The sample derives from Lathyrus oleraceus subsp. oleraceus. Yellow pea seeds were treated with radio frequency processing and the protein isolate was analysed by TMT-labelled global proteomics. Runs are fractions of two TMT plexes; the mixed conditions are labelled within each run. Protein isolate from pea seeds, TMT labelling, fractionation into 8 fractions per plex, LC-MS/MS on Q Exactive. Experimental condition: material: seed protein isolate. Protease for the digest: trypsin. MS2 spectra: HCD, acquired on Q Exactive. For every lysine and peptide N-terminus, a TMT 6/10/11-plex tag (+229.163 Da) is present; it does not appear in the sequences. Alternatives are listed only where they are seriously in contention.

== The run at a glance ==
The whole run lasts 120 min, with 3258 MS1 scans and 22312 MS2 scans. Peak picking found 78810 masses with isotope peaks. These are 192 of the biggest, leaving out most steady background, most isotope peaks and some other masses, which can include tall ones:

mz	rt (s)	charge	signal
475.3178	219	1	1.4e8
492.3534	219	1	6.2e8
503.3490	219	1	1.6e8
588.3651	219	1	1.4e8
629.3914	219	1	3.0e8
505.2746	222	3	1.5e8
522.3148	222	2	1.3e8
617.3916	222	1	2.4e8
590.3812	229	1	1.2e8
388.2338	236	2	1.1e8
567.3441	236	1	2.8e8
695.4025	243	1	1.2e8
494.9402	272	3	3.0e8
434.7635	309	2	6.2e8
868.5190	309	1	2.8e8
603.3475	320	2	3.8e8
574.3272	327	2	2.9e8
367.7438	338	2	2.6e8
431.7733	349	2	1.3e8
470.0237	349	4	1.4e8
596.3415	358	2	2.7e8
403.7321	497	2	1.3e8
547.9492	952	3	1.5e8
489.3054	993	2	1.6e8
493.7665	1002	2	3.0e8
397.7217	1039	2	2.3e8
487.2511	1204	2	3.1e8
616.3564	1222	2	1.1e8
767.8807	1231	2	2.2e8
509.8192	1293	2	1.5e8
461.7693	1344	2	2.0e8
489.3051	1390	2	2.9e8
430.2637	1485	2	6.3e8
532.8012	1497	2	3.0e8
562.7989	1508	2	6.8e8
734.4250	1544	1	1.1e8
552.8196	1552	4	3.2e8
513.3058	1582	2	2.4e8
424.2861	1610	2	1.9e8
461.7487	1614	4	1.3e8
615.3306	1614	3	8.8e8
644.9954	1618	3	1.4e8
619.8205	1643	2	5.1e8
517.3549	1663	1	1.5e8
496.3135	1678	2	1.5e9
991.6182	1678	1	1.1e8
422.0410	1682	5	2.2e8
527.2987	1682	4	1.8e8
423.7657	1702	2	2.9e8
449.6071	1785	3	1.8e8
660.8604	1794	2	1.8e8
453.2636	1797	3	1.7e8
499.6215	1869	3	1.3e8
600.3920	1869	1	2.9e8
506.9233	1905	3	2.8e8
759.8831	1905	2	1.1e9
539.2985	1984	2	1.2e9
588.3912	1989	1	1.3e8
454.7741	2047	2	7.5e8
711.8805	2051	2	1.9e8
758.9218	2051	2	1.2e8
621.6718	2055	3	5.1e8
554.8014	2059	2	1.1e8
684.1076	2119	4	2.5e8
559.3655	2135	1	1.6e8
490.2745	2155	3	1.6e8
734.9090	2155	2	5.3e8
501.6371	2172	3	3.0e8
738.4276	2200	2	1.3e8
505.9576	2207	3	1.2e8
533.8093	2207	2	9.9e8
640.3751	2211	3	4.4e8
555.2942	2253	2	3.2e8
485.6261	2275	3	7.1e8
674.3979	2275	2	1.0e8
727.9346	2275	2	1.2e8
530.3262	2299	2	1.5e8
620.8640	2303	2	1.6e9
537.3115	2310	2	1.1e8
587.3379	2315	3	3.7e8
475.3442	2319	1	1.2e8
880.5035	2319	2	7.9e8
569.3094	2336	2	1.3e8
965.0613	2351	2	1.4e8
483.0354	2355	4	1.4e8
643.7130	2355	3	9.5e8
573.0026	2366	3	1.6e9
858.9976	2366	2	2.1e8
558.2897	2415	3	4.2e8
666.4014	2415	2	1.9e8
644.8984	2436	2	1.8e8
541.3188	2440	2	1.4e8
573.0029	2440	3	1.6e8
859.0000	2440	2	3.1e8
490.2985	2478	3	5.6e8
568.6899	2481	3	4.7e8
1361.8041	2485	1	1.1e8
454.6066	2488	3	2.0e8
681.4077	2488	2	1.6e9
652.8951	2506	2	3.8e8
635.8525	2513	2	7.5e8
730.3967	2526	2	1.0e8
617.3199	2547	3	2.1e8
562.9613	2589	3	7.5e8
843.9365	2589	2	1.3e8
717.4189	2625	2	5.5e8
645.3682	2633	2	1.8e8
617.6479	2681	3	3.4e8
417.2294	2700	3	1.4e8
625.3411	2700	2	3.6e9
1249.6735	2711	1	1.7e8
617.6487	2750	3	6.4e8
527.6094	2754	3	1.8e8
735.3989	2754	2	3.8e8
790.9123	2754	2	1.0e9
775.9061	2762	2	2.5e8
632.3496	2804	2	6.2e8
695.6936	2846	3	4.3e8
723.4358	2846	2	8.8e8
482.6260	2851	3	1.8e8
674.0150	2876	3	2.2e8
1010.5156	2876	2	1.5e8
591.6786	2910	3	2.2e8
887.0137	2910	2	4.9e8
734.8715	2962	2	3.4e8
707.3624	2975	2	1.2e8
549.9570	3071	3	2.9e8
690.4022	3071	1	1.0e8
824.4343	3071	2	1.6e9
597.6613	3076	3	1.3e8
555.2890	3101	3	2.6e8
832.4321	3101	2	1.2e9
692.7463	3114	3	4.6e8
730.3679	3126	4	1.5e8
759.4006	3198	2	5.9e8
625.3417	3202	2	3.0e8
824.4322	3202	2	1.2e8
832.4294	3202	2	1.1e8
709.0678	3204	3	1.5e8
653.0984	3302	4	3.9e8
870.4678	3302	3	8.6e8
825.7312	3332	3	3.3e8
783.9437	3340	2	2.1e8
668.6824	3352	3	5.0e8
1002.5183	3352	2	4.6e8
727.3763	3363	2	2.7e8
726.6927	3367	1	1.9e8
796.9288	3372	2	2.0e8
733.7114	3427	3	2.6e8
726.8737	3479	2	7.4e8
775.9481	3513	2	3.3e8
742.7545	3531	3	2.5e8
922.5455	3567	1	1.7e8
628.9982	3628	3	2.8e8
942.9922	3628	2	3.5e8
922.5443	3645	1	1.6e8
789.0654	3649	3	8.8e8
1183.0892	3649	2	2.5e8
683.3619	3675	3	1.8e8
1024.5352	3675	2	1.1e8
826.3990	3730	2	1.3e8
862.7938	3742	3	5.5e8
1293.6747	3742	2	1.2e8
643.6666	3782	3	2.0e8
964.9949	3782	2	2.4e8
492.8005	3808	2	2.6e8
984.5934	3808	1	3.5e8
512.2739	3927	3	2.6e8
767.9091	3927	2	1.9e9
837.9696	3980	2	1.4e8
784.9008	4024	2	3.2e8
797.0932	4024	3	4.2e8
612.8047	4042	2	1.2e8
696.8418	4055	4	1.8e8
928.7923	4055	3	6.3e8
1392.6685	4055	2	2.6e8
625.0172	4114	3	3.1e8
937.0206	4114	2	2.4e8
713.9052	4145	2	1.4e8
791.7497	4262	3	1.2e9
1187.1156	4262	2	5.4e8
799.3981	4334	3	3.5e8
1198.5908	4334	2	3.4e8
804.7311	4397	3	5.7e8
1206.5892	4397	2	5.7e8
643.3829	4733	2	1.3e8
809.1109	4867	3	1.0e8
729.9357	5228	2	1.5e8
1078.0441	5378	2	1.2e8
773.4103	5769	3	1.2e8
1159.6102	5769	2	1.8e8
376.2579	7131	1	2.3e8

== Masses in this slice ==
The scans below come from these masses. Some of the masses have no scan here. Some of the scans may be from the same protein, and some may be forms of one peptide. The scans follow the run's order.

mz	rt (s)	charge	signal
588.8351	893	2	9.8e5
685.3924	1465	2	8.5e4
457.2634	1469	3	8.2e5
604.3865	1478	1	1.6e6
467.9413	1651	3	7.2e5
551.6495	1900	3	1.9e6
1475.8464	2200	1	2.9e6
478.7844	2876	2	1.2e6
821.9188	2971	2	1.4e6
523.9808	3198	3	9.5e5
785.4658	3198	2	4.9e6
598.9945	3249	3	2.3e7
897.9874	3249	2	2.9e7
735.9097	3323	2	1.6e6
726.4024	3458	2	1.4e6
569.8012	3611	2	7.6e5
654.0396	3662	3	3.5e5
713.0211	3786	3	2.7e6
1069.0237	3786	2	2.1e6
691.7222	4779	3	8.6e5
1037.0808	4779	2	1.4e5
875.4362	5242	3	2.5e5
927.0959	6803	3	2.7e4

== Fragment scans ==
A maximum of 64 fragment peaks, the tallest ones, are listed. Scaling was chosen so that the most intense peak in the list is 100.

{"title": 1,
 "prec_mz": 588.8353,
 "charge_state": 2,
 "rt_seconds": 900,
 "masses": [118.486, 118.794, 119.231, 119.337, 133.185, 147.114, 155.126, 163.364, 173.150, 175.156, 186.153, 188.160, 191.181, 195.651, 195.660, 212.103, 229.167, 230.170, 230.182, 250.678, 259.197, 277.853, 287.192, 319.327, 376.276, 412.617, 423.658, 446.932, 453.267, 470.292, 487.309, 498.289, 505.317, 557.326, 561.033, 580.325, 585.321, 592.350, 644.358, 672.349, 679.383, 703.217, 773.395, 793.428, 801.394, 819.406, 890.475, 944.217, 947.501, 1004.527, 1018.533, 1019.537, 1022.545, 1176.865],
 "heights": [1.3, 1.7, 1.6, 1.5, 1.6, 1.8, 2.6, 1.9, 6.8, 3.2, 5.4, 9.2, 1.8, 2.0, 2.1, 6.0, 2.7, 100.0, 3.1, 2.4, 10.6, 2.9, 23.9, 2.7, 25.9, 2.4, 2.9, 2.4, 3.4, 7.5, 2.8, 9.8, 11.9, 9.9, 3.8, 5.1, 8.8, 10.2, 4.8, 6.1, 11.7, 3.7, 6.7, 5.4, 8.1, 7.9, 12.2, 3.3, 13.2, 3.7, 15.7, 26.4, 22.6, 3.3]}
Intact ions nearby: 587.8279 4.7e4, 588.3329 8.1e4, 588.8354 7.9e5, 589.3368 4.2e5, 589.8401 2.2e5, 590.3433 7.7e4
Assigned peaks: y1 +K (376.276), y2 +E (505.317), y3 +S (592.350), y4 +S (679.383), y5 +N (793.428), y6 +P (890.475), b1 +G (287.192), b3 +PN (498.289), b4 +S (585.321), b5 +S (672.349), b6 +E (801.394), y2-H2O (487.309), a1 (259.197), a3 (470.292), a4 (557.326), a5 (644.358), a6 (773.395), precursor-NH3++ (580.325), cleaved tag (230.170)
Candidate peptides: {"GPNSSEK": "firm"}
From: 40S ribosomal protein S30 (KIW84_042219, A0A9D4XDT3)

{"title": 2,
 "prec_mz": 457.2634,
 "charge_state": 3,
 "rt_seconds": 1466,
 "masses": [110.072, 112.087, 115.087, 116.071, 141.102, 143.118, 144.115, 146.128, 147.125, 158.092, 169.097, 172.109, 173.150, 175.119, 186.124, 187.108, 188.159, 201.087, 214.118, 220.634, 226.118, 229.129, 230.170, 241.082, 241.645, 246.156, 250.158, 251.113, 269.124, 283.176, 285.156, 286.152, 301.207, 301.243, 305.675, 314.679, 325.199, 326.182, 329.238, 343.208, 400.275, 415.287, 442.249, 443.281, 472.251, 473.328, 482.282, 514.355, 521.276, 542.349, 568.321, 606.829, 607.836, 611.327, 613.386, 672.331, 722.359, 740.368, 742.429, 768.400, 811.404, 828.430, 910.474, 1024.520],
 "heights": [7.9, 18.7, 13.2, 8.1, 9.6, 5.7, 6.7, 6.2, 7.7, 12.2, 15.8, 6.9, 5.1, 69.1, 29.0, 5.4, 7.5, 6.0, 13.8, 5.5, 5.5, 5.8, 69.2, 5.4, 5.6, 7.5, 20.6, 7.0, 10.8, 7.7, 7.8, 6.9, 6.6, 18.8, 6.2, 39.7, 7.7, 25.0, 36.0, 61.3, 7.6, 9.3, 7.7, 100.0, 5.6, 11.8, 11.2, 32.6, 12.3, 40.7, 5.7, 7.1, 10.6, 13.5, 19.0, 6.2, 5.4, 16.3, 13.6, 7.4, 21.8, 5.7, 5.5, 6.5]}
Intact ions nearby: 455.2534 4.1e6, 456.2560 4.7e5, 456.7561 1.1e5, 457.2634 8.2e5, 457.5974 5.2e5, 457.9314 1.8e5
Assigned peaks: y1 +R (175.119), y2 +A (246.156), y3 +P (343.208), y3++ (172.109), y4++ +R (250.158), y5++ +E (314.679), y7 +AE (828.430), y9++ +NV (521.276), b1 +V (329.238), b2 +N (443.281), b3 +V (542.349), b4 +A (613.386), b5 +E (742.429), y1-NH3 (158.092), y2-NH3 (229.129), y3-H2O (325.199), y3-NH3 (326.182), y4-NH3 (482.282), y4-NH3++ (241.645), y5-NH3 (611.327), y5-H2O++ (305.675), y6-NH3 (740.368), y7-NH3 (811.404), y8-NH3 (910.474), y9-NH3 (1024.520), a1 (301.243), a2 (415.287), a3 (514.355), PA-CO internal (141.102), PA internal (169.097), NV-CO internal (186.124), AE internal (201.087), NV internal (214.118), NVA internal (285.156), ER internal (286.152), imm(R-NH3) (112.087), cleaved tag (230.170)
Candidate peptides: {"VNVAEERPAR": "firm"}
From: RNA-binding protein cp31b (KIW84_041942, A0A9D4XD05)

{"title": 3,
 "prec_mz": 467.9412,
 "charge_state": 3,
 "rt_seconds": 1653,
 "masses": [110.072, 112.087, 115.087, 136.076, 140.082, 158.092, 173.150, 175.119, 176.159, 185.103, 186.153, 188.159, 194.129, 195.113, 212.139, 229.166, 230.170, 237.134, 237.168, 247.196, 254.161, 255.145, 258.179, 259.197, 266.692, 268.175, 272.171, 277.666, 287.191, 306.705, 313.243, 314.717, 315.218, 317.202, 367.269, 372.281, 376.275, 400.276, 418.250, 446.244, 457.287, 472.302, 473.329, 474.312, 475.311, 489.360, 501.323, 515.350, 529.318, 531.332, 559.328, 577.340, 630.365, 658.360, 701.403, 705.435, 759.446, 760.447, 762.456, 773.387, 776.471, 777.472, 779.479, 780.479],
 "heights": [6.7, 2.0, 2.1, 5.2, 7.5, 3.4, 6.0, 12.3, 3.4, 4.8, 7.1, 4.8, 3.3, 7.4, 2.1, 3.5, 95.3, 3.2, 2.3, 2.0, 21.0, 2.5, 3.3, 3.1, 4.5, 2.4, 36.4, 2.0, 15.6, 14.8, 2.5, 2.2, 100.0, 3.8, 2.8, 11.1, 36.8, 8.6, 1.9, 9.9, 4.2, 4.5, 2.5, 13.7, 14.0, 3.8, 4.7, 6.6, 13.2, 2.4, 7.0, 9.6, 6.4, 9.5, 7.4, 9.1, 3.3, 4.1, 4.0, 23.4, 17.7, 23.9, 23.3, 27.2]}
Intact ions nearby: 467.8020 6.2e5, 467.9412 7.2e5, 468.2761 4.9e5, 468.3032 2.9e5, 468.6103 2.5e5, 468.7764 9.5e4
Assigned peaks: y1 +K (376.275), y2++ +R (266.692), y3++ +P (315.218), b1 +G (287.191), b2 +I (400.276), b3 +E (529.318), b4 +E (658.360), b5 +D (773.387), y2-NH3 (515.350), y2-NH3++ (258.179), y3-NH3++ (306.705), a1 (259.197), a2 (372.281), a3 (501.323), a4 (630.365), precursor++ (701.403), imm(R-NH3) (112.087), cleaved tag (230.170)
Candidate peptides: {"GIEEDPRK": "good"}
From: Phospholipase D (KIW84_077038, A0A9D5A072)

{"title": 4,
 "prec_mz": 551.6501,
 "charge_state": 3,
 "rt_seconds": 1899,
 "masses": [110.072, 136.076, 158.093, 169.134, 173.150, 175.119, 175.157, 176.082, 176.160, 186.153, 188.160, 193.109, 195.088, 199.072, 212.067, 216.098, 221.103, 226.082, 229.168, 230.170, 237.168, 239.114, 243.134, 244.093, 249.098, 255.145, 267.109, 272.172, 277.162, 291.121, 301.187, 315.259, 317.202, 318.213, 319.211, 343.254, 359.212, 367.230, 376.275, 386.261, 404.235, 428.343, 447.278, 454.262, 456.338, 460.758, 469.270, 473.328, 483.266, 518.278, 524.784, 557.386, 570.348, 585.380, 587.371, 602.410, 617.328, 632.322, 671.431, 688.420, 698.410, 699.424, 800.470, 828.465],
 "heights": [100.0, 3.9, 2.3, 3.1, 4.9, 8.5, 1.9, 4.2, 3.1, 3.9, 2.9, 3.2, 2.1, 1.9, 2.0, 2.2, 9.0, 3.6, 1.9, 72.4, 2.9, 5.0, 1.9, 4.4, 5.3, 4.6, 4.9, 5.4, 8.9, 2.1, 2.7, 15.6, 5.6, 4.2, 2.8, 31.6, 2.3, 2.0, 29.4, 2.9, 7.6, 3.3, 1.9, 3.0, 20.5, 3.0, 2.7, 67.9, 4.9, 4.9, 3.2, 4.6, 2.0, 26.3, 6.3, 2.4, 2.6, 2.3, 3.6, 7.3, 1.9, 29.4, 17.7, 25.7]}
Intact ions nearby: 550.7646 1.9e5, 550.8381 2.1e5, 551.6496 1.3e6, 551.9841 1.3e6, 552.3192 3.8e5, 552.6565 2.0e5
Assigned peaks: y1 +K (376.275), y2 +P (473.328), y2++ (237.168), y3 +N (587.371), y4 +T (688.420), b1 +I (343.254), b2 +I (456.338), b3 +E (585.380), b4 +N (699.424), b5 +E (828.465), b6++ +H (483.266), y3-NH3 (570.348), y5-H2O++ (404.235), b7-H2O++ (524.784), a1 (315.259), a2 (428.343), a3 (557.386), a4 (671.431), a5 (800.470), TN internal (216.098), HT-H2O internal (221.103), EN-H2O internal (226.082), HT internal (239.114), IE internal (243.134), EN internal (244.093), EH-H2O internal (249.098), EH internal (267.109), imm(H) (110.072), cleaved tag (230.170)
Candidate peptides: {"IIENEHTNPK": "firm"}
From: Phospholipase D (KIW84_077038, A0A9D5A072)

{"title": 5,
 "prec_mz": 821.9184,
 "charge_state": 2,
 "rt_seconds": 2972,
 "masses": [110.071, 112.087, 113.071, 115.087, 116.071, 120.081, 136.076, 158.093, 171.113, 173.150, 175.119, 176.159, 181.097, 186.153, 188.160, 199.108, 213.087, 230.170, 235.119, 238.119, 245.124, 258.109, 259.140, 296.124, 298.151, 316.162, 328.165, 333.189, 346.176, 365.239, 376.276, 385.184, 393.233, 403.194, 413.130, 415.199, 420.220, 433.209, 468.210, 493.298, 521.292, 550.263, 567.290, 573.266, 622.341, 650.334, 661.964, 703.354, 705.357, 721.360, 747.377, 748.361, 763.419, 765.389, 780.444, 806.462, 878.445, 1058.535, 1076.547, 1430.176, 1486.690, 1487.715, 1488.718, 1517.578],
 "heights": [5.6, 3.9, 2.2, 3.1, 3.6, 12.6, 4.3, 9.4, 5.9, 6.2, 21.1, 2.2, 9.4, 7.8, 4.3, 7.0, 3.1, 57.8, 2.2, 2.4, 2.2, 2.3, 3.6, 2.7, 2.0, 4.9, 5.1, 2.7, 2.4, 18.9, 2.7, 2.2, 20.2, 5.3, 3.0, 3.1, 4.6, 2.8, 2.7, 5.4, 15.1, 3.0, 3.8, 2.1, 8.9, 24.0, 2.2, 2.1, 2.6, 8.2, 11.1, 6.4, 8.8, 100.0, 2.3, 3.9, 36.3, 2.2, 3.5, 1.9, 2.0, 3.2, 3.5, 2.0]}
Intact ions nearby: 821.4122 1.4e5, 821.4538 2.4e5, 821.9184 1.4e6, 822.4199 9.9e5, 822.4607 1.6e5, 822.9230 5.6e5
Assigned peaks: y1 +R (175.119), y3 +GT (333.189), y4 +S (420.220), y5 +F (567.290), y7 +PT (765.389), b1 +Y (393.233), b2 +Q (521.292), b3 +E (650.334), b4 +L (763.419), b5 +D (878.445), b7 +PT (1076.547), y1-NH3 (158.093), y2-NH3 (259.140), y3-NH3 (316.162), y4-NH3 (403.194), y5-NH3 (550.263), y7-H2O (747.377), y7-NH3 (748.361), b7-H2O (1058.535), a1 (365.239), a2 (493.298), a3 (622.341), PT-CO internal (171.113), PT-H2O internal (181.097), PT internal (199.108), DP internal (213.087), QE internal (258.109), PTF-H2O internal (328.165), PTF internal (346.176), PTFS internal (433.209), imm(R-NH3) (112.087), imm(F) (120.081), imm(Y) (136.076), cleaved tag (230.170)
Candidate peptides: {"YQELDPTFSGTR": "firm"}
From: Alpha-soluble NSF attachment protein (KIW84_053848, A0A9D4WW82)

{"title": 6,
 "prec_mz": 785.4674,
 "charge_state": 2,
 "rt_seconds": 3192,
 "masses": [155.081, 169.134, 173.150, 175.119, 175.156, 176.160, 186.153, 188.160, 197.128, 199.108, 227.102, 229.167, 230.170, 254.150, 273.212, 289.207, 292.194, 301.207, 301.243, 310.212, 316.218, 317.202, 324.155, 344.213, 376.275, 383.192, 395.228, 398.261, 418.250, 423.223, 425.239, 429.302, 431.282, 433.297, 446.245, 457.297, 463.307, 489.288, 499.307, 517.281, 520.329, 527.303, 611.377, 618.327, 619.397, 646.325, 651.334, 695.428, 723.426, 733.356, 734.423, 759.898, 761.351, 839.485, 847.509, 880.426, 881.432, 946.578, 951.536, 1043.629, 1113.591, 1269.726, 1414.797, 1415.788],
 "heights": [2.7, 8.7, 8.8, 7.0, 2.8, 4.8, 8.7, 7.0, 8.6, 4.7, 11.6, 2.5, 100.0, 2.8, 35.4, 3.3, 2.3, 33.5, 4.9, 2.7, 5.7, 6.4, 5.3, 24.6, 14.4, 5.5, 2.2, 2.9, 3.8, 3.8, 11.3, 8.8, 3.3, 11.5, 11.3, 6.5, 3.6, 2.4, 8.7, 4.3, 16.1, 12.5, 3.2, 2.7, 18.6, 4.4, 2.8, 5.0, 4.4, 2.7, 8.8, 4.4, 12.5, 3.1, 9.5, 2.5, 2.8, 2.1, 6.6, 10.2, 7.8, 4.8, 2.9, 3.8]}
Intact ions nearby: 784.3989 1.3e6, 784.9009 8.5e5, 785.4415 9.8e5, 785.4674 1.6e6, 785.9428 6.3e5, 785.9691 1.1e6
Assigned peaks: y1 +K (376.275), y2 +G (433.297), y3 +S (520.329), y4 +V (619.397), y5 +D (734.423), y6 +L (847.509), y7 +V (946.578), y8 +P (1043.629), y10 +PE (1269.726), b1 +A (301.207), b2 +P (398.261), b3 +E (527.303), b5 +PV (723.426), b7 +LD (951.536), a1 (273.212), a3 (499.307), a5 (695.428), PVL internal (310.212), PEP internal (324.155), PEPV internal (423.223), PVLD internal (425.239), PEPVLD internal (651.334), cleaved tag (230.170)
Candidate peptides: {"APEPVLDVSGK": "firm"}
From: Uncharacterized protein (KIW84_013360, A0A9D5BK51)

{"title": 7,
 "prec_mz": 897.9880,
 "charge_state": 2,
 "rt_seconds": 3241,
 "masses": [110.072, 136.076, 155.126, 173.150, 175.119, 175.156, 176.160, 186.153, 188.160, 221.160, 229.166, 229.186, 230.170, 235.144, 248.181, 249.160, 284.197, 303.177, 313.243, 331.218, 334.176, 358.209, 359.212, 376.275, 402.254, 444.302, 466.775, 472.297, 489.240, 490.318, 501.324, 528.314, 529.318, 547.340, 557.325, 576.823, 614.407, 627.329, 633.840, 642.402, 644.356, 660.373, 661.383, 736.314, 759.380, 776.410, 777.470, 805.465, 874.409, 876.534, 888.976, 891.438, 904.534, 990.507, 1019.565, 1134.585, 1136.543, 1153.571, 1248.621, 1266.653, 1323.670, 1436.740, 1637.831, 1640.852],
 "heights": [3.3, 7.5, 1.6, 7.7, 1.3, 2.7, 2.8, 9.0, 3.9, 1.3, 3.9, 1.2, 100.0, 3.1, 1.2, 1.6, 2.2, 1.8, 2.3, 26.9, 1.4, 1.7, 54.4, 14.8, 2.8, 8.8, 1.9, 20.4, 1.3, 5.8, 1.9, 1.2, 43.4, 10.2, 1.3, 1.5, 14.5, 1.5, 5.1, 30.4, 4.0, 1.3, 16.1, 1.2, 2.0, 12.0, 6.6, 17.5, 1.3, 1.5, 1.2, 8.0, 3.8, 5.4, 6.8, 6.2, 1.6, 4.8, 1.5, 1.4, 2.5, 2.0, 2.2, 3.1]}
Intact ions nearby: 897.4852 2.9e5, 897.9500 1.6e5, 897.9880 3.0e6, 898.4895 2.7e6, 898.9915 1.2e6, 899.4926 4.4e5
Assigned peaks: y1 +K (376.275), y2 +N (490.318), y3 +G (547.340), y4 +N (661.383), y5 +D (776.410), y6 +D (891.438), y7 +V (990.507), y8 +Y (1153.571), y9 +L (1266.653), y10 +G (1323.670), b1 +E (359.212), b2 +L (472.297), b3 +G (529.318), b4 +L (642.402), b5 +Y (805.465), b6 +V (904.534), b7 +D (1019.565), b8 +D (1134.585), b9 +N (1248.621), y4-NH3 (644.356), y5-NH3 (759.380), y6-NH3 (874.409), y8-NH3 (1136.543), a1 (331.218), a2 (444.302), a3 (501.324), a4 (614.407), a5 (777.470), a6 (876.534), precursor-H2O++ (888.976), LGL internal (284.197), GLY internal (334.176), imm(Y) (136.076), cleaved tag (230.170)
Candidate peptides: {"ELGLYVDDNGNK": "firm"}
From: Uncharacterized protein (KIW84_013360, A0A9D5BK51)

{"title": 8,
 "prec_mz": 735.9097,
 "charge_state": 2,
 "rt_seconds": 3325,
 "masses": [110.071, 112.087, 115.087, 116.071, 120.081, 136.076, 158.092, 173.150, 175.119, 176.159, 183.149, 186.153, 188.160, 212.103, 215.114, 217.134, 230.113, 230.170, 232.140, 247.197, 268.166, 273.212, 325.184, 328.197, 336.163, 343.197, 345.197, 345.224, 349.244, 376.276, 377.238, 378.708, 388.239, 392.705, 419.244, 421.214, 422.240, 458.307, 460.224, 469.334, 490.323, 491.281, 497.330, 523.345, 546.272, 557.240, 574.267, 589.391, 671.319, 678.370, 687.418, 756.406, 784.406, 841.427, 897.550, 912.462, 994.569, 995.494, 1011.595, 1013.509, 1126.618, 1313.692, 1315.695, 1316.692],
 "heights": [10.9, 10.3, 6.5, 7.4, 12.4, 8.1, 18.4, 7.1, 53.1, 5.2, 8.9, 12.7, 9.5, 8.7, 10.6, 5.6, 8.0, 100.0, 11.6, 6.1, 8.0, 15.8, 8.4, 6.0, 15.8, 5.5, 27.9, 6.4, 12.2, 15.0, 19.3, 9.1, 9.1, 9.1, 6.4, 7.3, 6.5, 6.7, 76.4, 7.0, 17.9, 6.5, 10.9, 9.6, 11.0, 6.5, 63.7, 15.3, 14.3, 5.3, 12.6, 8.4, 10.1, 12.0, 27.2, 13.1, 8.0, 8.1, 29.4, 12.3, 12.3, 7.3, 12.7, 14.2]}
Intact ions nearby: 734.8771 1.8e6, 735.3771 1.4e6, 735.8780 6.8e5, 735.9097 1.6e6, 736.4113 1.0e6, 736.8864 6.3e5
Assigned peaks: y1 +R (175.119), y2 +G (232.140), y3 +I (345.224), y4 +L (458.307), y7 +GAT (687.418), y9 +PI (897.550), y10 +N (1011.595), y11 +D (1126.618), b1 +D (345.197), b2 +D (460.224), b3 +N (574.267), b4 +P (671.319), b5 +I (784.406), b6 +G (841.427), b7 +A (912.462), b8 +T (1013.509), y1-NH3 (158.092), y2-NH3 (215.114), y3-NH3 (328.197), y10-NH3 (994.569), b3-NH3 (557.240), b8-H2O (995.494), a3 (546.272), a5 (756.406), NP internal (212.103), GAT internal (230.113), PIG internal (268.166), IGAT internal (343.197), imm(R-NH3) (112.087), cleaved tag (230.170)
Candidate peptides: {"DDNPIGATLIGR": "firm"}
From: Phospholipase D (KIW84_077038, A0A9D5A072)

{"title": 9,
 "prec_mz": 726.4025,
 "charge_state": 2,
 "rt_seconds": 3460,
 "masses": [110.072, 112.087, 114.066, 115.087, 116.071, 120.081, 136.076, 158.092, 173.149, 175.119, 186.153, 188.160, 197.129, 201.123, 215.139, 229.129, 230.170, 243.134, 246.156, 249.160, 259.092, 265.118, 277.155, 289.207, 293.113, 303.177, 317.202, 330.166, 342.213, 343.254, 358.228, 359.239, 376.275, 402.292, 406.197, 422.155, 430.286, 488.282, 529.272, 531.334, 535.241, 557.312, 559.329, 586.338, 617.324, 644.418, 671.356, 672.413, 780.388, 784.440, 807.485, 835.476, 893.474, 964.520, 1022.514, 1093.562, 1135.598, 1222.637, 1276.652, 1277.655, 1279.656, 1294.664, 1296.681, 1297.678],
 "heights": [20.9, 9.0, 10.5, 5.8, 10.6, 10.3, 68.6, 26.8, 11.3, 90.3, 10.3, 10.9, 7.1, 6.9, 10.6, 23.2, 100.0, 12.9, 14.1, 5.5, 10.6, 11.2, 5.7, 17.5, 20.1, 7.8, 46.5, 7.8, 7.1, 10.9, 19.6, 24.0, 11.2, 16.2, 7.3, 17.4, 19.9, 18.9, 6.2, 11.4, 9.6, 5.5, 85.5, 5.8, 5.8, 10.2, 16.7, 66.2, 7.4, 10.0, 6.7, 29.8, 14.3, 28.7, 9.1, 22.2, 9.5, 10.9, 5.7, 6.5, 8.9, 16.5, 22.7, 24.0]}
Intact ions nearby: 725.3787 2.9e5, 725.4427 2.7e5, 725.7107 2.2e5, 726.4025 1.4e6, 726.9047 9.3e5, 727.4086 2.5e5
Assigned peaks: y1 +R (175.119), y2 +A (246.156), y3 +I (359.239), y4 +E (488.282), y5 +E (617.324), y6 +Y (780.388), y7 +I (893.474), y8 +E (1022.514), y9 +I (1135.598), b1 +S (317.202), b2 +I (430.286), b3 +E (559.329), b4 +I (672.413), b5 +Y (835.476), b6 +E (964.520), b7 +E (1093.562), y1-NH3 (158.092), y2-NH3 (229.129), y3-NH3 (342.213), a1 (289.207), a2 (402.292), a3 (531.334), a4 (644.418), a5 (807.485), IE-CO internal (215.139), IE internal (243.134), IY-CO internal (249.160), EE internal (259.092), YE-CO internal (265.118), IY internal (277.155), YE internal (293.113), EIY internal (406.197), YEE internal (422.155), EIYE internal (535.241), imm(R-NH3) (112.087), imm(Y) (136.076), cleaved tag (230.170)
Candidate peptides: {"SIEIYEEIAR": "firm"}
From: Alpha-soluble NSF attachment protein (KIW84_053848, A0A9D4WW82)

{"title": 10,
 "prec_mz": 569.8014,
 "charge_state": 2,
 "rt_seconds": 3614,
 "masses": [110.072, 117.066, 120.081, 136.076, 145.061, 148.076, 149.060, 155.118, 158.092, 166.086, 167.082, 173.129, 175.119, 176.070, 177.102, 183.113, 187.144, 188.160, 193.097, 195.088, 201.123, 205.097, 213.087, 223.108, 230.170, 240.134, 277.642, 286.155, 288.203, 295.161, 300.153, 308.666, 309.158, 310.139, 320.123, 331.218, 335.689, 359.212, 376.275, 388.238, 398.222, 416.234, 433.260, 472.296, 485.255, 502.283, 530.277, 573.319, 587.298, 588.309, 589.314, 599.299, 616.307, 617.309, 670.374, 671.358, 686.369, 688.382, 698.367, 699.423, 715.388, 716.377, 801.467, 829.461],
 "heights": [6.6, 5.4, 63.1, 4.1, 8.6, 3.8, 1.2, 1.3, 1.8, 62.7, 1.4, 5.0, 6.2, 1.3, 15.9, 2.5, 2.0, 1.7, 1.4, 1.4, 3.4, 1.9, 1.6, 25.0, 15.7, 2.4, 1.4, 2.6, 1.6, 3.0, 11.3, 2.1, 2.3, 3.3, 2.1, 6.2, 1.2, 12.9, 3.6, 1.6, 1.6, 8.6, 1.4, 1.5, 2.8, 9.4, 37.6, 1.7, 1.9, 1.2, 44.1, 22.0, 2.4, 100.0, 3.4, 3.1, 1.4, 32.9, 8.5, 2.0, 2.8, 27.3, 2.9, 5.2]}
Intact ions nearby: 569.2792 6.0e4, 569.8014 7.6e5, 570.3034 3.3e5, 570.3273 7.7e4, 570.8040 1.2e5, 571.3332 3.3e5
Assigned peaks: nothing assigned
Candidate peptides: no reliable match

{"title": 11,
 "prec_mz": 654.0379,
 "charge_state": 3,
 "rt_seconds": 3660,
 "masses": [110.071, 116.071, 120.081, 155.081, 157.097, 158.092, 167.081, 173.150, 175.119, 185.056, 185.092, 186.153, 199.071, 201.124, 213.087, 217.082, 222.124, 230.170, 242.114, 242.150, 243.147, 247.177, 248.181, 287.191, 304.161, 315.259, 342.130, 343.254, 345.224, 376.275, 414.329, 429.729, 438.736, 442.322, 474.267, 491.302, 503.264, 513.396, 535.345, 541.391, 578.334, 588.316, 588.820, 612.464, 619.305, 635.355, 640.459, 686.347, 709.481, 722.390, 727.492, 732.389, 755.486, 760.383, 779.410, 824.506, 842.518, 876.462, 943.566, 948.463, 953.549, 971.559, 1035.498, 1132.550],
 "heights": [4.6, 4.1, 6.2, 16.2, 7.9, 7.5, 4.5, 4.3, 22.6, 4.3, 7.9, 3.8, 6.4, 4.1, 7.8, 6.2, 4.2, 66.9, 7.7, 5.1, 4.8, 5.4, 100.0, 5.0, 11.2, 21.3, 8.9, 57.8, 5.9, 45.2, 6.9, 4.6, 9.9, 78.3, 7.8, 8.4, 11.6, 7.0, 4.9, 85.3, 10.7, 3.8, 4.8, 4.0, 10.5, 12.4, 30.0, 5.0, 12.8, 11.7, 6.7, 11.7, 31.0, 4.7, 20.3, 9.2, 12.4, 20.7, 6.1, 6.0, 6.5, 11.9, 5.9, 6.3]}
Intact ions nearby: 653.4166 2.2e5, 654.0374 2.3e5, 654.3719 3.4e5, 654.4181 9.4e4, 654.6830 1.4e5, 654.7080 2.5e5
Assigned peaks: y1 +K (376.275), y2 +D (491.302), y3 +S (578.334), y4 +G (635.355), y5 +S (722.390), y6 +G (779.410), y7 +P (876.462), y7++ (438.736), b1 +I (343.254), b2 +V (442.322), b3 +V (541.391), b4 +V (640.459), b5 +D (755.486), b6 +S (842.518), b7 +E (971.559), y7-H2O++ (429.729), b6-H2O (824.506), b7-H2O (953.549), a1 (315.259), a2 (414.329), a3 (513.396), a4 (612.464), a5 (727.492), a7 (943.566), PG internal (155.081), SE-H2O internal (199.071), SE internal (217.082), PGS internal (242.114), cleaved tag (230.170)
Candidate peptides: {"IVVVDSELPGSGSDK": "firm"}
From: Phospholipase D (KIW84_077038, A0A9D5A072)

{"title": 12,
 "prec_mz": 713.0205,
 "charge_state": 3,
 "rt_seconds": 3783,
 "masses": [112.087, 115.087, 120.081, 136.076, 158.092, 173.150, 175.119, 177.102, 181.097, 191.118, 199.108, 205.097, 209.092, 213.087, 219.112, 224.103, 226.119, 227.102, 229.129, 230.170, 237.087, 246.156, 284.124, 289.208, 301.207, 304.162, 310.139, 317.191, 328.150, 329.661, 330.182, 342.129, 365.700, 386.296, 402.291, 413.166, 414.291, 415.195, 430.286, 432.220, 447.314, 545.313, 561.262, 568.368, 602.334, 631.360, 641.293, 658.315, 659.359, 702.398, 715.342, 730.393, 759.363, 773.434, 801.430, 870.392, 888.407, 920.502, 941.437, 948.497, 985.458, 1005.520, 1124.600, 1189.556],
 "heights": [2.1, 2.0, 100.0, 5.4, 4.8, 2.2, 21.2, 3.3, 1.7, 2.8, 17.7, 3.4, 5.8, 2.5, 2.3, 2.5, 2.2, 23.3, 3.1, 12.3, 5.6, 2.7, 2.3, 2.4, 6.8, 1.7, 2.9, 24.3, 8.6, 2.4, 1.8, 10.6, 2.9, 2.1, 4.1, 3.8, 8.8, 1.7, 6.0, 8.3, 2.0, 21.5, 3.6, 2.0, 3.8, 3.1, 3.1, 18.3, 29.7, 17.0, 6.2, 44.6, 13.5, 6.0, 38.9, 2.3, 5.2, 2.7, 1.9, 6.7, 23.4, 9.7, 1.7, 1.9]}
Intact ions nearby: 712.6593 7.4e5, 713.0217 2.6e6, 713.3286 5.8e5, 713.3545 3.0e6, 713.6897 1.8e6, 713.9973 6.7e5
Assigned peaks: y1 +R (175.119), y2 +A (246.156), y3 +A (317.191), y4 +D (432.220), y5 +E (561.262), y6 +P (658.315), y6++ (329.661), y7 +T (759.363), y8 +E (888.407), y9 +P (985.458), y11 +GF (1189.556), b2 +SI (430.286), b3 +D (545.313), b4 +G (602.334), b5 +G (659.359), b6 +A (730.393), b7 +A (801.430), b8 +F (948.497), b9 +G (1005.520), y1-NH3 (158.092), y2-NH3 (229.129), y4-NH3 (415.195), y6-NH3 (641.293), y8-H2O (870.392), a1 (289.208), a2 (402.291), a5 (631.360), a6 (702.398), a7 (773.434), a8 (920.502), FG-CO internal (177.102), TP-H2O internal (181.097), AF-CO internal (191.118), TP internal (199.108), FG internal (205.097), PE-H2O internal (209.092), AF internal (219.112), PE internal (227.102), PET-H2O internal (310.139), PET internal (328.150), PED internal (342.129), PEDA internal (413.166), imm(R-NH3) (112.087), imm(F) (120.081), cleaved tag (230.170)
Candidate peptides: {"SIDGGAAFGFPETPEDAAR": "firm"}
From: Phospholipase D (KIW84_077038, A0A9D5A072)

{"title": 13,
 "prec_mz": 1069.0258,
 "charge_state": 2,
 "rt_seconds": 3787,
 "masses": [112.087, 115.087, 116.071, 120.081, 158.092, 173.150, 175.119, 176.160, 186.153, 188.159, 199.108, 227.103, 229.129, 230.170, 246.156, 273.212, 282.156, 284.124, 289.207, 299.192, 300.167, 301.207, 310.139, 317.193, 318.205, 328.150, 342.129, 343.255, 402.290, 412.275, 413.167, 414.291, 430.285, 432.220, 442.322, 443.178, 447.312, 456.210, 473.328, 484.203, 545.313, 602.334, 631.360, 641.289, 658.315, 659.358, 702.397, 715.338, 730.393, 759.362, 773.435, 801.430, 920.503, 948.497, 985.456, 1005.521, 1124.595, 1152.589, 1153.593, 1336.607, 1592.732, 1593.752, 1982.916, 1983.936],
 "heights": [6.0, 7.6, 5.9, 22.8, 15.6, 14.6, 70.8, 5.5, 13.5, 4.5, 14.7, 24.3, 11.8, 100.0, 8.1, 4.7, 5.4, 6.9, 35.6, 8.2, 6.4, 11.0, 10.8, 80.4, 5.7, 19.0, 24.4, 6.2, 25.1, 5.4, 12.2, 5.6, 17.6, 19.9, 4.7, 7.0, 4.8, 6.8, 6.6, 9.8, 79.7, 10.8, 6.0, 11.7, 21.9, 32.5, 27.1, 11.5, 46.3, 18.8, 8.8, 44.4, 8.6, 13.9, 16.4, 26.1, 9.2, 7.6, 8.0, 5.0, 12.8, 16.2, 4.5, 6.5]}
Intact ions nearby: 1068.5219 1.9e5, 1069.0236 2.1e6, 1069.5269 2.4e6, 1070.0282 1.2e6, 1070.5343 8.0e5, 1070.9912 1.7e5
The same neutral mass as scan 12, at another charge and at about the same time. Recurring here: that scan's b9, y1, y2, y3, y4, y6, y7 and y9.
Assigned peaks: y1 +R (175.119), y2 +A (246.156), y3 +A (317.193), y4 +D (432.220), y6 +PE (658.315), y7 +T (759.362), y9 +PE (985.456), y12 +FGF (1336.607), y16 (1592.732), b2 +SI (430.285), b3 +D (545.313), b4 +G (602.334), b5 +G (659.358), b6 +A (730.393), b7 +A (801.430), b8 +F (948.497), b9 +G (1005.521), b10 +F (1152.589), y1-NH3 (158.092), y2-NH3 (229.129), y3-NH3 (300.167), y6-NH3 (641.289), b2-H2O (412.275), a1 (289.207), a2 (402.290), a5 (631.360), a6 (702.397), a7 (773.435), a8 (920.503), a10 (1124.595), TP internal (199.108), PE internal (227.103), PET-H2O internal (310.139), PET internal (328.150), PED internal (342.129), PEDA internal (413.167), TPED internal (443.178), PEDAA internal (484.203), imm(R-NH3) (112.087), imm(F) (120.081), cleaved tag (230.170), b10 isotope (1153.593)
Candidate peptides: {"SIDGGAAFGFPETPEDAAR": "firm"}
From: Phospholipase D (KIW84_077038, A0A9D5A072)

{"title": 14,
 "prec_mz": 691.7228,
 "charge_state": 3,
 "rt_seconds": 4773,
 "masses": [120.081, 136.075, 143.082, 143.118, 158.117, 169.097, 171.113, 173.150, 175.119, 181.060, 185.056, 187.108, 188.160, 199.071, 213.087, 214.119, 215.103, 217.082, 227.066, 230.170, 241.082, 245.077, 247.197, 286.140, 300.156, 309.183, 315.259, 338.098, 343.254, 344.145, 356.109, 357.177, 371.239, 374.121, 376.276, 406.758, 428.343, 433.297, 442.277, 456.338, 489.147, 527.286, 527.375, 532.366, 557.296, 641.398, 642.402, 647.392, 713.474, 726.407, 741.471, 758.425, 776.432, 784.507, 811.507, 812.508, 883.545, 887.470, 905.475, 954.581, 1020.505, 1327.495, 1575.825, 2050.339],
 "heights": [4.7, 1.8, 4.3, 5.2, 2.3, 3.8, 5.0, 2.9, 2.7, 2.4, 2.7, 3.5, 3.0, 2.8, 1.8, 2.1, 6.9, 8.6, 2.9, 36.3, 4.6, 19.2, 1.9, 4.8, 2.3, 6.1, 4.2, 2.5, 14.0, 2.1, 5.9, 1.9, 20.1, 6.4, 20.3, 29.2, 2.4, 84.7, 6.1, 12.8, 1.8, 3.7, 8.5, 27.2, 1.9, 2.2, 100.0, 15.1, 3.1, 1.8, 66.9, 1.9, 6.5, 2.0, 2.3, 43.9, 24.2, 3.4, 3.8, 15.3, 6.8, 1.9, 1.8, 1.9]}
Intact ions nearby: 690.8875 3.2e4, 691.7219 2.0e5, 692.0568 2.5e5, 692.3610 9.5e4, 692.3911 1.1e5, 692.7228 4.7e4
Assigned peaks: y1 +K (376.276), y2 +G (433.297), y3 +V (532.366), y4 +D (647.392), y5 +E (776.432), y6 +E (905.475), y7 +D (1020.505), b1 +L (343.254), b2 +L (456.338), b3 +A (527.375), b4 +D (642.402), b5 +V (741.471), b6 +A (812.508), b7 +A (883.545), b8 +A (954.581), y5-H2O (758.425), y6-H2O (887.470), a1 (315.259), a2 (428.343), a5 (713.474), a6 (784.507), AA internal (143.082), VA-CO internal (143.118), VA internal (171.113), DV-CO internal (187.108), AAA internal (214.119), DV internal (215.103), DE-CO internal (217.082), DE-H2O internal (227.066), DE internal (245.077), ADV internal (286.140), LAD internal (300.156), VDE internal (344.145), DEE-H2O internal (356.109), ADVA internal (357.177), DEE internal (374.121), DEED internal (489.147), cleaved tag (230.170)
Candidate peptides: {"LLADVAAAVDEEDVGK": "firm"}
From: Alpha-soluble NSF attachment protein (KIW84_053848, A0A9D4WW82)

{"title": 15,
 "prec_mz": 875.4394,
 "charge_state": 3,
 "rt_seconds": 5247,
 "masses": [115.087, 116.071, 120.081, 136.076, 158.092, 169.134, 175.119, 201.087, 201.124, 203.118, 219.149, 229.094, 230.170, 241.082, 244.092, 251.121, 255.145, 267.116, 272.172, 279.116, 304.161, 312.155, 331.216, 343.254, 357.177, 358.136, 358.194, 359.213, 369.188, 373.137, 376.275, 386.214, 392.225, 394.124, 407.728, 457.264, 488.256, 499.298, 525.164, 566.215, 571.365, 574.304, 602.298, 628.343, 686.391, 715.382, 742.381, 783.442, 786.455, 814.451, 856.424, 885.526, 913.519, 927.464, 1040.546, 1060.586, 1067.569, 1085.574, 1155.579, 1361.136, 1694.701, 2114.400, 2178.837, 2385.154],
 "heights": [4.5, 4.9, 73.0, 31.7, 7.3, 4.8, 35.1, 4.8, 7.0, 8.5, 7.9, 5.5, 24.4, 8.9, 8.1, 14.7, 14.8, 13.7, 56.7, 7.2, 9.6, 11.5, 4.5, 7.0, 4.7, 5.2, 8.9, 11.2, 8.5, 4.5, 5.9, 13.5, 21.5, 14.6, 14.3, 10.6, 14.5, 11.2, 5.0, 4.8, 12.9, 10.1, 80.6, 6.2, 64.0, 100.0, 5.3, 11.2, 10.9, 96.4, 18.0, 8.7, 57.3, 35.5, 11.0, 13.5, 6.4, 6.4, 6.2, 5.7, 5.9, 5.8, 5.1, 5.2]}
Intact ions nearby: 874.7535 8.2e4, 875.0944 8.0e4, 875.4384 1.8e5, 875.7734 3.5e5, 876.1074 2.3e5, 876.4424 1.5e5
Assigned peaks: y1 +R (175.119), y2 +P (272.172), y3 +N (386.214), y4 +L (499.298), y5 +E (628.343), y6 +N (742.381), y7 +N (856.424), y8 +A (927.464), y9 +I (1040.546), y10 +D (1155.579), b1 +E (359.213), b2 +E (488.256), b3 +N (602.298), b4 +I (715.382), b5 +V (814.451), b6 +V (913.519), b7 +F (1060.586), y1-NH3 (158.092), y2-NH3 (255.145), y3-NH3 (369.188), a1 (331.216), a3 (574.304), a5 (786.455), a6 (885.526), NN internal (229.094), EN internal (244.092), FM-CO internal (251.121), FM internal (279.116), ENI internal (357.177), NNE internal (358.136), YDD internal (394.124), MYDD internal (525.164), imm(F) (120.081), imm(Y) (136.076), cleaved tag (230.170)
Candidate peptides: {"EENIVVFMYDDIANNELNPR": "good"}
From: Legumain prodomain domain-containing protein (KIW84_042150, A0A9D4XBT9)

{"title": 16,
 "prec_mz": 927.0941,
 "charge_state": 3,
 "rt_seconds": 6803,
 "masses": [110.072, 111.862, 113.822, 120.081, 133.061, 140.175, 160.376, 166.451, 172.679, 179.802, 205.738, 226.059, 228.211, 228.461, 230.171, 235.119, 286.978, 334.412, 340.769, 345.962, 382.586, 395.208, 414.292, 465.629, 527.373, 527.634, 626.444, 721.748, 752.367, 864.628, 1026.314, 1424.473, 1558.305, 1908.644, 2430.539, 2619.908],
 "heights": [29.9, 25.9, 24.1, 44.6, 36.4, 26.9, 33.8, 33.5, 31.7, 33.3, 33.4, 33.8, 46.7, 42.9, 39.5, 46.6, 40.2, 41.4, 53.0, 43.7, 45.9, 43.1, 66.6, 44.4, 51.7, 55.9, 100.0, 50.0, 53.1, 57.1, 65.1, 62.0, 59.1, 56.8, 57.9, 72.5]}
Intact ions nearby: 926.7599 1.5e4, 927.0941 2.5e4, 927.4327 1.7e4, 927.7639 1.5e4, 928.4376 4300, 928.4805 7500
Assigned peaks: nothing assigned
Candidate peptides: none found

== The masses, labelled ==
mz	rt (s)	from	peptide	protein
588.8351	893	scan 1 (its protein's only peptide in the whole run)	GPNSSEK	40S ribosomal protein S30 (A0A9D4XDT3) (rests on one peptide)
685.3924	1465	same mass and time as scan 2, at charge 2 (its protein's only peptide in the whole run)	VNVAEERPAR	RNA-binding protein cp31b (A0A9D4XD05) (rests on one peptide)
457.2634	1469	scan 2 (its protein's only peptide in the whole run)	VNVAEERPAR	RNA-binding protein cp31b (A0A9D4XD05) (rests on one peptide)
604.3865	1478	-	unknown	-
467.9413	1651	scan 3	GIEEDPRK	Phospholipase D (A0A9D5A072)
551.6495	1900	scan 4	IIENEHTNPK	Phospholipase D (A0A9D5A072)
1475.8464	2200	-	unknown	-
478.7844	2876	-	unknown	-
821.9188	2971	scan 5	YQELDPTFSGTR	Alpha-soluble NSF attachment protein (A0A9D4WW82)
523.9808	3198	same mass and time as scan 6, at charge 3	APEPVLDVSGK	Uncharacterized protein (A0A9D5BK51)
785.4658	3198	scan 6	APEPVLDVSGK	Uncharacterized protein (A0A9D5BK51)
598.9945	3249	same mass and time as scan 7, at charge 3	ELGLYVDDNGNK	Uncharacterized protein (A0A9D5BK51)
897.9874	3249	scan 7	ELGLYVDDNGNK	Uncharacterized protein (A0A9D5BK51)
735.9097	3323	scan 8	DDNPIGATLIGR	Phospholipase D (A0A9D5A072)
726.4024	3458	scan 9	SIEIYEEIAR	Alpha-soluble NSF attachment protein (A0A9D4WW82)
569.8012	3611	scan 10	unknown	-
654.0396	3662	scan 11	IVVVDSELPGSGSDK	Phospholipase D (A0A9D5A072)
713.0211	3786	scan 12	SIDGGAAFGFPETPEDAAR	Phospholipase D (A0A9D5A072)
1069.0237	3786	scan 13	SIDGGAAFGFPETPEDAAR	Phospholipase D (A0A9D5A072)
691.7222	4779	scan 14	LLADVAAAVDEEDVGK	Alpha-soluble NSF attachment protein (A0A9D4WW82)
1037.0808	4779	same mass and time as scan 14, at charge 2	LLADVAAAVDEEDVGK	Alpha-soluble NSF attachment protein (A0A9D4WW82)
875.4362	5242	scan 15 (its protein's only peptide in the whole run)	EENIVVFMYDDIANNELNPR	Legumain prodomain domain-containing protein (A0A9D4XBT9) (rests on one peptide)
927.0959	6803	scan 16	unknown	-

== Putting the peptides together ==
- Scans 3, 4, 8, 11, 12 and 13: 5 peptides of Phospholipase D (KIW84_077038, A0A9D5A072). These scans cover residues 66-75, 97-108, 335-349, 468-486 and 609-616 of its 809 residues.
- Scans 5, 9 and 14: 3 peptides of Alpha-soluble NSF attachment protein (KIW84_053848, A0A9D4WW82). These scans cover residues 171-180, 219-230 and 234-249 of its 289 residues.
- Scans 6 and 7: 2 peptides of Uncharacterized protein (KIW84_013360, A0A9D5BK51). These scans cover residues 22-32 and 176-187 of its 205 residues.